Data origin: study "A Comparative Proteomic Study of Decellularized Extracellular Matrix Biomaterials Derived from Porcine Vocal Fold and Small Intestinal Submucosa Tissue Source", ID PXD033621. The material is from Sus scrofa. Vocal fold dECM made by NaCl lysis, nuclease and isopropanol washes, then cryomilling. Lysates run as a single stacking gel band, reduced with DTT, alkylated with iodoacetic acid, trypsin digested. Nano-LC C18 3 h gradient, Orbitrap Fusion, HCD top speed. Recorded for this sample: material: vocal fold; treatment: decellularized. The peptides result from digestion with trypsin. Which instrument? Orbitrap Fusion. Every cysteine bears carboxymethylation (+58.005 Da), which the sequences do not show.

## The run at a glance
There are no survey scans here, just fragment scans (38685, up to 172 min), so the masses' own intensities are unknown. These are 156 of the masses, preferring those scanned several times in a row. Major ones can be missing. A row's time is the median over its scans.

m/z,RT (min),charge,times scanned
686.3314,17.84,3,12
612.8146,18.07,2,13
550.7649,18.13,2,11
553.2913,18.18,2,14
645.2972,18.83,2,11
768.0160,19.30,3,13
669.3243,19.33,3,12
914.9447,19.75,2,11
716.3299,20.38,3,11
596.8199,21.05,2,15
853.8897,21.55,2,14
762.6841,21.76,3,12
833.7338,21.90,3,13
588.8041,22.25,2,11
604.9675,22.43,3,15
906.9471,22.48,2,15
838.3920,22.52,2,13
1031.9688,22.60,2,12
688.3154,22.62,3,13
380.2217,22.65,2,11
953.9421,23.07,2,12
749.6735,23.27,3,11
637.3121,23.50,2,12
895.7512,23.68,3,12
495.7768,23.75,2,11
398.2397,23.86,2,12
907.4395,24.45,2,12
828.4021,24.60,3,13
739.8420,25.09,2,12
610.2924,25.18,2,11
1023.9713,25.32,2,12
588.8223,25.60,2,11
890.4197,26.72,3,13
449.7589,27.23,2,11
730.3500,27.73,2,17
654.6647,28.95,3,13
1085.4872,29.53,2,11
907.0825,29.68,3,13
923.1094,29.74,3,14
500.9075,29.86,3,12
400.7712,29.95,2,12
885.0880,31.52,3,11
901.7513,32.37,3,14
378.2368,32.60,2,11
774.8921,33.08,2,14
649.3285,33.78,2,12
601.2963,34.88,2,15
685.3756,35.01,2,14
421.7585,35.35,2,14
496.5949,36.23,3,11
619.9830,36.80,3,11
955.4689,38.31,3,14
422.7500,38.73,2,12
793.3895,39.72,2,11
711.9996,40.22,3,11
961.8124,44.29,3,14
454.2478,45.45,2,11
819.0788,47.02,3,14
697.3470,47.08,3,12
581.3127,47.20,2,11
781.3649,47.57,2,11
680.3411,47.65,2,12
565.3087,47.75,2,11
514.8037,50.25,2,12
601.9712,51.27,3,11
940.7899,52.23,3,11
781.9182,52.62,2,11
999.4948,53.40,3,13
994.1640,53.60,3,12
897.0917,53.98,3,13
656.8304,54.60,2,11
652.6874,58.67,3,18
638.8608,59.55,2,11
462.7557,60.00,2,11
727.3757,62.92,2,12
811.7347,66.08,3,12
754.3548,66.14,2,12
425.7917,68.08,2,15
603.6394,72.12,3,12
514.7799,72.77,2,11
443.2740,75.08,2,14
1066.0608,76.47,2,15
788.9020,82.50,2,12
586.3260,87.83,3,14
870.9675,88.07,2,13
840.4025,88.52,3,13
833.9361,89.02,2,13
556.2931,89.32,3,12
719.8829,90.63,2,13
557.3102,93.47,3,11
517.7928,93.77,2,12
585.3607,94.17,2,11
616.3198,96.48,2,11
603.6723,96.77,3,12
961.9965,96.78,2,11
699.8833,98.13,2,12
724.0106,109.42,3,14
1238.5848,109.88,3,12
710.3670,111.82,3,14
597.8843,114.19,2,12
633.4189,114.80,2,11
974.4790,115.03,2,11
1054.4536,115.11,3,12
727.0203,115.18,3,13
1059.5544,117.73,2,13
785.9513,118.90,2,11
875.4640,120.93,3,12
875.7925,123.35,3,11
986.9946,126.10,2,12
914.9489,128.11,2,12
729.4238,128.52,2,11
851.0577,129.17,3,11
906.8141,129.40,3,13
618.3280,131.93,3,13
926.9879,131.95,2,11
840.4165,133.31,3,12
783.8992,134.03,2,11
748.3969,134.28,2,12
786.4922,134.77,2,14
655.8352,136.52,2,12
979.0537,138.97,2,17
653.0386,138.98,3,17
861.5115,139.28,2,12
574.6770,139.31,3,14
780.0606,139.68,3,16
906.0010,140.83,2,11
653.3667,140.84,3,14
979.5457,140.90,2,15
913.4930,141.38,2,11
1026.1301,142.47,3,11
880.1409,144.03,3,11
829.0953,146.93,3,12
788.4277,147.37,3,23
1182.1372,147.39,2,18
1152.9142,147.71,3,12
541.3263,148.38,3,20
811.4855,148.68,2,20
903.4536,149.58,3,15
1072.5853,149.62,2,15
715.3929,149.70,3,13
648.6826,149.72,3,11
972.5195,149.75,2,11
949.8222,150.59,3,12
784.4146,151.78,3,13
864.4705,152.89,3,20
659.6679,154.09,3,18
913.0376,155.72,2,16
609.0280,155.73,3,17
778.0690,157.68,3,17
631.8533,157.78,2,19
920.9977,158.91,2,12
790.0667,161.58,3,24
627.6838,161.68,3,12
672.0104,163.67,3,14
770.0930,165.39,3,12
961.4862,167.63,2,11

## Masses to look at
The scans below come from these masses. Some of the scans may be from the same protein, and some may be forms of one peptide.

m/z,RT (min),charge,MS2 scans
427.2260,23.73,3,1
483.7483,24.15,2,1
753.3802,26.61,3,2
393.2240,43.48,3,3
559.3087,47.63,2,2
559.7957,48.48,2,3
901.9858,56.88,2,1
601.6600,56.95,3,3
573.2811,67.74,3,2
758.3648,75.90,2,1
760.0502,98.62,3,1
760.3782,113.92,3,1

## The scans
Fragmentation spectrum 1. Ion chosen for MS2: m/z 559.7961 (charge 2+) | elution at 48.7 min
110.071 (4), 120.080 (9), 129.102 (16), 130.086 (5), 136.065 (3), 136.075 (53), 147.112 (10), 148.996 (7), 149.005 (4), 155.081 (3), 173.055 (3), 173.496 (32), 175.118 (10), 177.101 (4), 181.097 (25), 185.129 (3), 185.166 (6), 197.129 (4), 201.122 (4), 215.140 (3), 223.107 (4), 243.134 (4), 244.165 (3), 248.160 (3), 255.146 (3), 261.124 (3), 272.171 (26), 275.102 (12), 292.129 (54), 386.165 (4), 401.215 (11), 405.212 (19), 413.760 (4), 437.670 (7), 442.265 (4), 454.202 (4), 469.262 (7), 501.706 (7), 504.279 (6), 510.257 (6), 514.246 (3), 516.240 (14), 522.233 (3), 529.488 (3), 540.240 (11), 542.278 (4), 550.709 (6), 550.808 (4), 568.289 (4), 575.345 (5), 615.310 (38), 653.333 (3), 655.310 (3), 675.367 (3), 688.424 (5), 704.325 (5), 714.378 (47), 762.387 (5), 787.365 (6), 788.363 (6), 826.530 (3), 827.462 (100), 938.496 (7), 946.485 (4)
Ion assignments: 136.075 (imm Y); 175.118 (y1); 255.146 (y2-NH3); 272.171 (y2); 275.102 (b2-NH3); 292.129 (b2); 401.215 (y3); 405.212 (b3); 469.262 (y8-H2O++); 504.279 (b4); 516.240 (y4); 615.310 (y5); 714.378 (y6); 827.462 (y7); 938.496 (y8-NH3)
Candidate sequences:
1) YQLVVDEPR (prob. 99%)

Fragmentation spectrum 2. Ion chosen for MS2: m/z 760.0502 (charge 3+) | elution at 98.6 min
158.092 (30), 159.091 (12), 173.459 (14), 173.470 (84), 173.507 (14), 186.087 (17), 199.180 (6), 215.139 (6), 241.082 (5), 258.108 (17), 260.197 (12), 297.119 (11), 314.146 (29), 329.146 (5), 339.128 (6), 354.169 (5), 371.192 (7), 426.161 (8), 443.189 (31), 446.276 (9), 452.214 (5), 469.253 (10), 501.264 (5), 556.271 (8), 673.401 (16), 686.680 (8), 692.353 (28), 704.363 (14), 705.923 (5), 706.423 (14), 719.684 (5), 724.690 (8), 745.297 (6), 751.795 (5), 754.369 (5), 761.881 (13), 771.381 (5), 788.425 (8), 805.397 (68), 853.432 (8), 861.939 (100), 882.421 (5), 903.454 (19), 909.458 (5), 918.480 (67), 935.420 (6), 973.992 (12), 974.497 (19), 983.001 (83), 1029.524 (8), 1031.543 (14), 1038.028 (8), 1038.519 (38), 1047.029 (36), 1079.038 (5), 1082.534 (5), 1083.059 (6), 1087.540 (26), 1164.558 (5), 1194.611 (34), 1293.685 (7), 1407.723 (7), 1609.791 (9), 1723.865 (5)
Ion assignments: 158.092 (a2); 159.091 (imm W); 186.087 (b2); 258.108 (int. QE); 260.197 (y2); 297.119 (b3-NH3); 314.146 (b3); 329.146 (int. AQE); 371.192 (int. QEI); 426.161 (b4-NH3); 443.189 (b4); 446.276 (y3); 556.271 (b5); 673.401 (y5); 704.363 (y11++); 754.369 (precursor-NH3+++); 761.881 (y12++); 788.425 (y6); 805.397 (y13++); 853.432 (y14-NH3++); 861.939 (y14++); 903.454 (y7); 918.480 (y15++); 973.992 (y16-H2O++); 974.497 (y16-NH3++); 983.001 (y16++); 1031.543 (y8); 1038.028 (y17-H2O++); 1038.519 (y17-NH3++); 1047.029 (y17++); 1194.611 (y9); 1293.685 (y10); 1407.723 (y11); 1609.791 (y13)
Candidate sequences:
1) NAQEILSDNVYKDDLNWLK (prob. 99%)

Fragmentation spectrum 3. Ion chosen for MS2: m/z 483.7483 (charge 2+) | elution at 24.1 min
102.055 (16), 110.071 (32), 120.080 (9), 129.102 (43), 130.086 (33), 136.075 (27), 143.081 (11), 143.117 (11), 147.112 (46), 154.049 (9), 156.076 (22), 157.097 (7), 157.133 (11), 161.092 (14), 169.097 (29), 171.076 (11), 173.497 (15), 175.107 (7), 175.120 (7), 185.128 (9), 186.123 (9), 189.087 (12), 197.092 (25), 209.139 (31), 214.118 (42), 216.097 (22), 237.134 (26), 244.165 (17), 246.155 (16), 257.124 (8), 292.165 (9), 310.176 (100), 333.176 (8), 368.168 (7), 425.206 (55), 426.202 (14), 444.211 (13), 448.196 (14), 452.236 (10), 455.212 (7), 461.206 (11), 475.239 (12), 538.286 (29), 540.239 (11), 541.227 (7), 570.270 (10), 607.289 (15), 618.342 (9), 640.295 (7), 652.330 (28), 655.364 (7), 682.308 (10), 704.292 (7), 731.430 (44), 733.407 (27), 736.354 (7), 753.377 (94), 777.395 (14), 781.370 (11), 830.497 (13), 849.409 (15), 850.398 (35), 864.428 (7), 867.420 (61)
Ion assignments: 129.102 (y1-H2O); 130.086 (y1-NH3); 136.075 (imm Y); 147.112 (y1); 186.123 (a2); 197.092 (b2-NH3); 214.118 (b2); 216.097 (int. NT); 292.165 (y2-H2O); 310.176 (y2); 425.206 (y3); 444.211 (int. TNLD); 475.239 (precursor-NH3++); 538.286 (y4); 640.295 (b6-NH3); 652.330 (y5); 736.354 (y6-NH3); 753.377 (y6); 849.409 (y7-H2O); 850.398 (y7-NH3); 867.420 (y7)
Candidate sequences:
1) VNTNLDYK (prob. 99%)
Probable co-eluting peptide: HVLATLGEK, 2+, precursor 484.28. Ions: 237.134 (b2); 333.176 (y3); 618.342 (y6); 731.430 (y7); 830.497 (y8)

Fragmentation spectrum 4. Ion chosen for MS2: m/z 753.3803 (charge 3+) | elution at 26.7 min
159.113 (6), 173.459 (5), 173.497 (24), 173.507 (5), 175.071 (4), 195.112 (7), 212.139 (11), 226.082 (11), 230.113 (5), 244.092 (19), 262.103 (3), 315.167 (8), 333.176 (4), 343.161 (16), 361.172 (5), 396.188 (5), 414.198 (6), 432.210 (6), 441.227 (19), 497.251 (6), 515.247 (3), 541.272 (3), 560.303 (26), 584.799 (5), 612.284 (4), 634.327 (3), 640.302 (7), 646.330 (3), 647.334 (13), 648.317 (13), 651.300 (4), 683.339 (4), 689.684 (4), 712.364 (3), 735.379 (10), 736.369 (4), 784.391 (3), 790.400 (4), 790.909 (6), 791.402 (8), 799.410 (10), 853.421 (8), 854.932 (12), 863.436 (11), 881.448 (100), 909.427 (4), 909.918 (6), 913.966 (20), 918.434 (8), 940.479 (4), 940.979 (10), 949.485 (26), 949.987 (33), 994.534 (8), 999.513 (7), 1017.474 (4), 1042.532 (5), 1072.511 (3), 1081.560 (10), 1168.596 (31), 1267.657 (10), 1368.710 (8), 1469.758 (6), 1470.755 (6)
Ion assignments: 175.071 (b2); 230.113 (int. TQ); 244.092 (b3-H2O); 262.103 (b3); 333.176 (a4); 343.161 (b4-H2O); 361.172 (b4); 414.198 (b5-H2O); 432.210 (b5); 441.227 (y9++); 515.247 (b6-H2O); 560.303 (y6); 584.799 (y12++); 634.327 (y13++); 735.379 (y15++); 784.391 (y8); 790.400 (y16-H2O++); 790.909 (y16-NH3++); 799.410 (y16++); 854.932 (y17-NH3++); 863.436 (y17++); 881.448 (y9); 913.966 (y18++); 940.479 (y19-H2O++); 940.979 (y19-NH3++); 949.485 (y19++); 949.987 (y19++ iso1); 994.534 (y10); 1042.532 (y21++); 1072.511 (b11-H2O); 1081.560 (y11); 1168.596 (y12); 1267.657 (y13); 1368.710 (y14); 1469.758 (y15); 1470.755 (y15 iso1)
Candidate sequences:
1) SSSVATQQTTVSSIPSHPSTAGK (prob. 98%)

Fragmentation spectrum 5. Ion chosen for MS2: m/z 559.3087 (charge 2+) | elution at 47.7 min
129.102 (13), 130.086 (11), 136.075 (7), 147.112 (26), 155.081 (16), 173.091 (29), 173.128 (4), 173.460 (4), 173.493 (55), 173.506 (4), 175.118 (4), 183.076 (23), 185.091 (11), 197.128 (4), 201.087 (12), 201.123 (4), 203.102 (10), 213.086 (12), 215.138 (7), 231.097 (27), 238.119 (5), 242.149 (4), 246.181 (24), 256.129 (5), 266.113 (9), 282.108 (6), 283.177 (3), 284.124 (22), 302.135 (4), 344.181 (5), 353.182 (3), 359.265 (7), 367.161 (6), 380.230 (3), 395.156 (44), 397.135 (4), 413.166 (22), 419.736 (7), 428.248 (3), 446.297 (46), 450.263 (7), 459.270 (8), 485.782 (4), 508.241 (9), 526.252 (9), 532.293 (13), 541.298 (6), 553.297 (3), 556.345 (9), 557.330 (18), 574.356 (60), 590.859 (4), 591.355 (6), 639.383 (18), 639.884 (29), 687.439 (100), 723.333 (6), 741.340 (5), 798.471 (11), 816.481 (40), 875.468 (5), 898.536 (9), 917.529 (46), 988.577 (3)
Ion assignments: 129.102 (y1-H2O); 130.086 (y1-NH3); 147.112 (y1); 173.091 (a2); 173.128 (int. SI-CO); 183.076 (b2-H2O); 201.087 (b2); 201.123 (int. SI); 203.102 (int. TE-CO); 213.086 (int. TE-H2O); 231.097 (int. TE); 242.149 (int. LQ); 246.181 (y2); 284.124 (b3-H2O); 302.135 (b3); 344.181 (int. TEL); 359.265 (y3); 413.166 (b4-H2O); 428.248 (int. QSIV); 446.297 (y4); 450.263 (y8-H2O++); 459.270 (y8++); 485.782 (y9-H2O++); 526.252 (b5-H2O); 556.345 (y5-H2O); 557.330 (y5-NH3); 574.356 (y5); 687.439 (y6); 741.340 (b7-H2O); 798.471 (y7-H2O); 816.481 (y7); 917.529 (y8)
Candidate sequences:
1) EATELQSIVK (prob. 99%)

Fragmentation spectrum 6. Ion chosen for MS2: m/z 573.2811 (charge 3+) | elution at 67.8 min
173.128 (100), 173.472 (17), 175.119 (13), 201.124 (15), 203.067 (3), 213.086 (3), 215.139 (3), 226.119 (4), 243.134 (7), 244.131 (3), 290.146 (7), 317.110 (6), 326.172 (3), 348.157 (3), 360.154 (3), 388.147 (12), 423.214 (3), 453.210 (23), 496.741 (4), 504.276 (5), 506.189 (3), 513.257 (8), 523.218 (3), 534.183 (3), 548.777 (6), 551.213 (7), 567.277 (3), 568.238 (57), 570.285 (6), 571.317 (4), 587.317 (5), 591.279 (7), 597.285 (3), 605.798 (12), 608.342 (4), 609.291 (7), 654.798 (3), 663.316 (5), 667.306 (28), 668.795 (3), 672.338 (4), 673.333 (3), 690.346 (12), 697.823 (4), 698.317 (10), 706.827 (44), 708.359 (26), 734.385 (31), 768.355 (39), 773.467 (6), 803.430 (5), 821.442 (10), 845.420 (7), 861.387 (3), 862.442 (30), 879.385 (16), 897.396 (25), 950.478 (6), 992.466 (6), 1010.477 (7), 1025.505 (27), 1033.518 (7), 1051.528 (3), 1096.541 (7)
Ion assignments: 173.128 (int. TV-CO); 175.119 (y1); 201.124 (int. TV); 215.139 (int. LE-CO); 226.119 (b2-H2O); 243.134 (int. LE); 244.131 (b2); 290.146 (y2); 453.210 (y3); 496.741 (y8-H2O++); 551.213 (y4-NH3); 567.277 (precursor-H2O+++); 568.238 (y4); 591.279 (b5-H2O); 597.285 (y10-NH3++); 605.798 (y10++); 609.291 (b5); 667.306 (y5); 690.346 (b6-H2O); 708.359 (b6); 768.355 (y6); 803.430 (b7-H2O); 821.442 (b7); 879.385 (y7-H2O); 897.396 (y7); 950.478 (b8); 992.466 (y8-H2O); 1010.477 (y8); 1033.518 (b9-H2O); 1051.528 (b9)
Candidate sequences:
1) DKYTTVLETVDYDR (prob. 99%)

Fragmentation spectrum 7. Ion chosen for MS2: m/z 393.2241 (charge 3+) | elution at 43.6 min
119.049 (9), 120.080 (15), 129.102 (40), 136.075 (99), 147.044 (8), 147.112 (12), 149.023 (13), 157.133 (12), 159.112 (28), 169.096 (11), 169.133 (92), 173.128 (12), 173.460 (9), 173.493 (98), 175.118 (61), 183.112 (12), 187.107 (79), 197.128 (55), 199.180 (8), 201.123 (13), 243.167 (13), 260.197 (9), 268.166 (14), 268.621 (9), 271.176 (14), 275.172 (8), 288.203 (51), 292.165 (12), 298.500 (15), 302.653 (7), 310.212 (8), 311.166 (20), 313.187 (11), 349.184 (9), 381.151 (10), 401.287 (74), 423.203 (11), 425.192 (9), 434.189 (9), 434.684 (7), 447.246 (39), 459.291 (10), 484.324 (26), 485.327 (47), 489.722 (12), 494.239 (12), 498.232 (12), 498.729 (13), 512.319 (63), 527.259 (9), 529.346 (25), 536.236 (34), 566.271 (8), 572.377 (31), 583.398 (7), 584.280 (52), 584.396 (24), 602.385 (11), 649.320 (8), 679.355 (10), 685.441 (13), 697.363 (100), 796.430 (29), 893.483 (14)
Ion assignments: 136.075 (imm Y); 175.118 (y1); 268.621 (b4++); 271.176 (y2-NH3); 288.203 (y2); 292.165 (b2); 401.287 (y3); 512.319 (y4-NH3); 529.346 (y4); 536.236 (b4); 649.320 (b5)
Candidate sequences:
1) YKEDLQILR (prob. 99%)

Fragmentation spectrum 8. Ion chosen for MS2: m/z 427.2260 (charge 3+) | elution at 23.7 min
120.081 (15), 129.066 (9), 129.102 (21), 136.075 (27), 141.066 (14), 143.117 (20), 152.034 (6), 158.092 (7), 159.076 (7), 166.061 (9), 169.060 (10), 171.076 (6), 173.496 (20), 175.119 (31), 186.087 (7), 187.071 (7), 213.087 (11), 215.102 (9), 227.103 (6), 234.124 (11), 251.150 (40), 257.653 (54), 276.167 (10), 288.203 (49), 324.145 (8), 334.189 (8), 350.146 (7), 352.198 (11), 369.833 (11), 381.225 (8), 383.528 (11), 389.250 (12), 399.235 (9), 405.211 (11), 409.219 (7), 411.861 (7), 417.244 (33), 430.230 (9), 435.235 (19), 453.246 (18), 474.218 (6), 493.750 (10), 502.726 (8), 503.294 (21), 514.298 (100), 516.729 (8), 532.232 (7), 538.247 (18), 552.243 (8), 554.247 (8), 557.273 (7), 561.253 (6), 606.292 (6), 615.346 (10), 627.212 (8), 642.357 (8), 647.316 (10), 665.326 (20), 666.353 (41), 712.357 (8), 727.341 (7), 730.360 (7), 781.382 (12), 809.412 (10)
Ion assignments: 158.092 (y1-NH3); 175.119 (y1); 213.087 (int. PD); 227.103 (int. PE); 251.150 (b2); 257.653 (y4++); 288.203 (y2); 334.189 (b3-H2O); 352.198 (b3); 399.235 (y3-H2O); 405.211 (y7-H2O++); 417.244 (y3); 435.235 (b4-H2O); 453.246 (b4); 514.298 (y4); 615.346 (y5); 647.316 (b6-H2O); 665.326 (b6); 712.357 (y6-H2O); 809.412 (y7-H2O)
Candidate sequences:
1) IHTTPDTPEIR (prob. 99%)

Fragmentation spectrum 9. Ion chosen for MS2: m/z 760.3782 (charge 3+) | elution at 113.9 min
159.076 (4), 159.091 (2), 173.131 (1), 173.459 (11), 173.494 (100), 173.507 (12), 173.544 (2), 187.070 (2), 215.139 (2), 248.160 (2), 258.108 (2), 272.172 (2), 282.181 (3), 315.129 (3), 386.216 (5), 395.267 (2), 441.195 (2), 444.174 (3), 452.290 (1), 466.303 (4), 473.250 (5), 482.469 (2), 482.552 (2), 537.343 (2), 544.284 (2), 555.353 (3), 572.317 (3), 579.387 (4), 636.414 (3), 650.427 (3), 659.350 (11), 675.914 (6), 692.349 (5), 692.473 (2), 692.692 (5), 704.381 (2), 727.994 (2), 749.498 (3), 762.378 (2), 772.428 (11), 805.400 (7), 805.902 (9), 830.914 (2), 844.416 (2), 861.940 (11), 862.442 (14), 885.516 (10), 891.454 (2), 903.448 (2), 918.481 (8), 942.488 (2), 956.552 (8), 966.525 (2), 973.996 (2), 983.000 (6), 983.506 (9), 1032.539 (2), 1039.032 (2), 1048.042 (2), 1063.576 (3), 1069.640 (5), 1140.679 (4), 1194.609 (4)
Against scan 2, this peptide measures about 0.98 Da heavier. Recurring here: that scan's y7, y9, y13++, y14++, y15++ and y16++. Shifted by that mass: that scan's b2 to 187.070, b3 to 315.129, b4 to 444.174.
Ion assignments: 159.076 (a2); 159.091 (imm W); 187.070 (b2); 315.129 (b3); 444.174 (b4); 704.381 (y11++); 805.400 (y13++); 805.902 (y13++ iso1); 861.940 (y14++); 862.442 (y14++ iso1); 903.448 (y7); 918.481 (y15++); 973.996 (y16-H2O++); 983.000 (y16++); 983.506 (y16++ iso1); 1194.609 (y9)
Candidate sequences:
1) N(+0.98)AQEILSDNVYKDDLNWLK (prob. 85%)
2) another sequence or form (prob. 15%)

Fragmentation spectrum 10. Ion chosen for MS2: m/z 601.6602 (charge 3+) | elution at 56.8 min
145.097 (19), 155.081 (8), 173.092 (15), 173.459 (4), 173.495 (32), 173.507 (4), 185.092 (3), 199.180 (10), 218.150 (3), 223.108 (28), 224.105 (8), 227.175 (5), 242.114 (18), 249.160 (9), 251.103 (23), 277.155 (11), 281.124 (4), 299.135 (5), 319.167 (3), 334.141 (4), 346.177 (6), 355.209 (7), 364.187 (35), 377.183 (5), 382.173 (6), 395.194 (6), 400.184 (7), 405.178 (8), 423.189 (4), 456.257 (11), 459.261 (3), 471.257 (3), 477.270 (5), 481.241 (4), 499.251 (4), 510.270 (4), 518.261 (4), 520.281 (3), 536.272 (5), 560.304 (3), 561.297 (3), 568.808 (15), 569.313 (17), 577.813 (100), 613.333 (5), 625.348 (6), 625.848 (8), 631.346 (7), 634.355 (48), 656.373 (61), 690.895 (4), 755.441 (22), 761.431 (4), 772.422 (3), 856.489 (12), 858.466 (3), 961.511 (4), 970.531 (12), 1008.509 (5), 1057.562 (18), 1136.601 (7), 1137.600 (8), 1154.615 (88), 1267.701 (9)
Ion assignments: 145.097 (a2); 155.081 (b2-H2O); 173.092 (b2); 185.092 (int. PS); 199.180 (int. IL-CO); 218.150 (y2); 223.108 (int. SY-CO); 227.175 (int. IL); 242.114 (b3-H2O); 249.160 (int. YI-CO); 251.103 (int. SY); 277.155 (int. YI); 281.124 (int. PSN-H2O); 299.135 (int. PSN); 346.177 (int. SYI-H2O); 355.209 (y3); 364.187 (int. SYI); 395.194 (a4); 400.184 (int. PSNT); 405.178 (b4-H2O); 423.189 (b4); 456.257 (y4); 477.270 (int. SYIL); 499.251 (int. PSNTV); 518.261 (b5-H2O); 520.281 (y10-H2O++); 536.272 (b5); 568.808 (y11-H2O++); 569.313 (y11-H2O++ iso1); 577.813 (y11++); 625.348 (y12-H2O++); 625.848 (y12-H2O++ iso1); 631.346 (b6-H2O); 634.355 (y12++); 656.373 (y6); 690.895 (y13++); 755.441 (y7); 772.422 (y14++); 856.489 (y8); 970.531 (y9); 1057.562 (y10); 1136.601 (y11-H2O); 1137.600 (y11-NH3); 1154.615 (y11); 1267.701 (y12)
Candidate sequences:
1) ATSYILPSNTVSLTHAK (prob. 99%)

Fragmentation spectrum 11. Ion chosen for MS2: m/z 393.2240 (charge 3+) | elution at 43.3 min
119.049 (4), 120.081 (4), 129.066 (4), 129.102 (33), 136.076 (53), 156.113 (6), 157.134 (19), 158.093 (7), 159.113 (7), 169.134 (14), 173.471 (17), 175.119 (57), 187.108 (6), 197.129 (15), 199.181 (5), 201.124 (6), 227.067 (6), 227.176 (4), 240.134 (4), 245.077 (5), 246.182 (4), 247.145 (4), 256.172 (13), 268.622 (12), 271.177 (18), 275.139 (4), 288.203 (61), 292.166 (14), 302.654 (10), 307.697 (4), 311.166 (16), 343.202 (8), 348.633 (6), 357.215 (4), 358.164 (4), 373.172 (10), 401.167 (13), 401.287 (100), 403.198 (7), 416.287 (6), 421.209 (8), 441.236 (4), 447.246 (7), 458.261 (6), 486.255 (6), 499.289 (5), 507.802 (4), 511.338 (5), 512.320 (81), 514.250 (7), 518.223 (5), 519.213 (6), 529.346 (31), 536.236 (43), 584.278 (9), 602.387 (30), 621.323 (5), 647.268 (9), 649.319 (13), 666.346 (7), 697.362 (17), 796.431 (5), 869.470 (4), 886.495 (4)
Same precursor as scan 7 and at about the same time. Recurring here: scan 7's b2, b4, b4++, b5, y1, y2, y3 and y4.
Ion assignments: 136.076 (imm Y); 158.093 (y1-NH3); 175.119 (y1); 199.181 (int. IL-CO); 227.067 (int. ED-H2O); 227.176 (int. IL); 245.077 (int. ED); 268.622 (b4++); 271.177 (y2-NH3); 275.139 (b2-NH3); 288.203 (y2); 292.166 (b2); 358.164 (int. EDL); 373.172 (int. KED); 401.287 (y3); 403.198 (b3-H2O); 421.209 (b3); 486.255 (int. KEDL); 499.289 (y8-NH3++); 507.802 (y8++); 511.338 (y4-H2O); 512.320 (y4-NH3); 518.223 (b4-H2O); 519.213 (b4-NH3); 529.346 (y4); 536.236 (b4); 621.323 (a5); 649.319 (b5); 869.470 (y7-NH3); 886.495 (y7)
Candidate sequences:
1) YKEDLQILR (prob. 99%)

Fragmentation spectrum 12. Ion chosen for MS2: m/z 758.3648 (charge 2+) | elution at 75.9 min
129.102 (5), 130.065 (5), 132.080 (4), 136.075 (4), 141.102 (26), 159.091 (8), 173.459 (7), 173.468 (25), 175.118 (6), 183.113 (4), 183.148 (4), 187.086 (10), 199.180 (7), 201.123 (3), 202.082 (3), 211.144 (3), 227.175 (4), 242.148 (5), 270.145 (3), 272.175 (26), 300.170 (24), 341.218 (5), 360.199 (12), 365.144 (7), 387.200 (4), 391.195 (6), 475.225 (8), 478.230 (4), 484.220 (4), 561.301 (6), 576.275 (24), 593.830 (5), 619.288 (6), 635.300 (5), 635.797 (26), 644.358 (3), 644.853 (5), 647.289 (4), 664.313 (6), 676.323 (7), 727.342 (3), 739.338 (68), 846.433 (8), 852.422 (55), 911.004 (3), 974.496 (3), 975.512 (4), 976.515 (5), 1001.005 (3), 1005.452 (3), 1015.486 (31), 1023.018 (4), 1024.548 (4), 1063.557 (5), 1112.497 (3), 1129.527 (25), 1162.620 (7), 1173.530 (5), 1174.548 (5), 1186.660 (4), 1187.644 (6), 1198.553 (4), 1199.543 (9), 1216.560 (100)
Ion assignments: 136.075 (imm Y); 159.091 (imm W); 175.118 (y1); 202.082 (int. SN); 272.175 (a2); 300.170 (b2); 360.199 (y3); 365.144 (int. SNY); 387.200 (b3); 391.195 (int. NYL); 475.225 (y4); 478.230 (int. SNYL); 484.220 (b4-NH3); 576.275 (y5); 647.289 (b5-NH3); 664.313 (b5); 739.338 (y6); 852.422 (y7); 1015.486 (y8); 1112.497 (y9-NH3); 1129.527 (y9); 1198.553 (y10-H2O); 1199.543 (y10-NH3); 1216.560 (y10)
Candidate sequences:
1) LWSNYLYTDNAR (prob. 99%)

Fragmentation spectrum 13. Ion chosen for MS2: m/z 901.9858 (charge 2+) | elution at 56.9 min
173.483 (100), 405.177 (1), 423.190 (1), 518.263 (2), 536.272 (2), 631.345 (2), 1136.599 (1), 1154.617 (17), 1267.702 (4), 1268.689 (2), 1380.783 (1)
The same neutral mass as scan 10, at another charge and at about the same time. Recurring here: scan 10's b4, b5, y11 and y12.
Ion assignments: 405.177 (b4-H2O); 423.190 (b4); 518.263 (b5-H2O); 536.272 (b5); 631.345 (b6-H2O); 1136.599 (y11-H2O); 1154.617 (y11); 1267.702 (y12); 1380.783 (y13)
Candidate sequences:
1) ATSYILPSNTVSLTHAK (prob. 60%)
2) another sequence or form (prob. 40%)

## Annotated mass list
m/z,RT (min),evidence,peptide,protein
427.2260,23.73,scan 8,IHTTPDTPEIR,Nebulin isoform 3 (A0A481BBQ7)
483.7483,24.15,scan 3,VNTNLDYK,Nebulin isoform 3 (A0A481BBQ7)
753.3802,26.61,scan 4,SSSVATQQTTVSSIPSHPSTAGK,Nebulin isoform 3 (A0A481BBQ7)
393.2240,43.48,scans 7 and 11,YKEDLQILR,Nebulin isoform 3 (A0A481BBQ7)
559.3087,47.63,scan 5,EATELQSIVK,Nebulin isoform 3 (A0A481BBQ7)
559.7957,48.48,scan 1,YQLVVDEPR,Nebulin isoform 3 (A0A481BBQ7)
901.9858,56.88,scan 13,ATSYILPSNTVSLTHAK (uncertain),"Nebulin isoform 3 (A0A481BBQ7), if the peptide is right"
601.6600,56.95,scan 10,ATSYILPSNTVSLTHAK,Nebulin isoform 3 (A0A481BBQ7)
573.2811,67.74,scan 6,DKYTTVLETVDYDR,Nebulin isoform 3 (A0A481BBQ7)
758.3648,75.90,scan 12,LWSNYLYTDNAR,Nebulin isoform 3 (A0A481BBQ7)
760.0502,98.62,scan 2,NAQEILSDNVYKDDLNWLK,Nebulin isoform 3 (A0A481BBQ7)
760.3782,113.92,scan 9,N(+0.98)AQEILSDNVYKDDLNWLK,Nebulin isoform 3 (A0A481BBQ7)

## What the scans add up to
- Scans 1, 2, 3, 4, 5, 6, 7, 8, 9, 10, 11 and 12: 10 peptides of Nebulin isoform 3 (A0A481BBQ7). These scans cover residues 4561-4579, 4650-4663, 4685-4701, 5005-5015, 5064-5072, 5093-5104, 5390-5398, 5514-5521, 5865-5874 and 6626-6648 of its 6704 residues. Scan 13 may belong here too.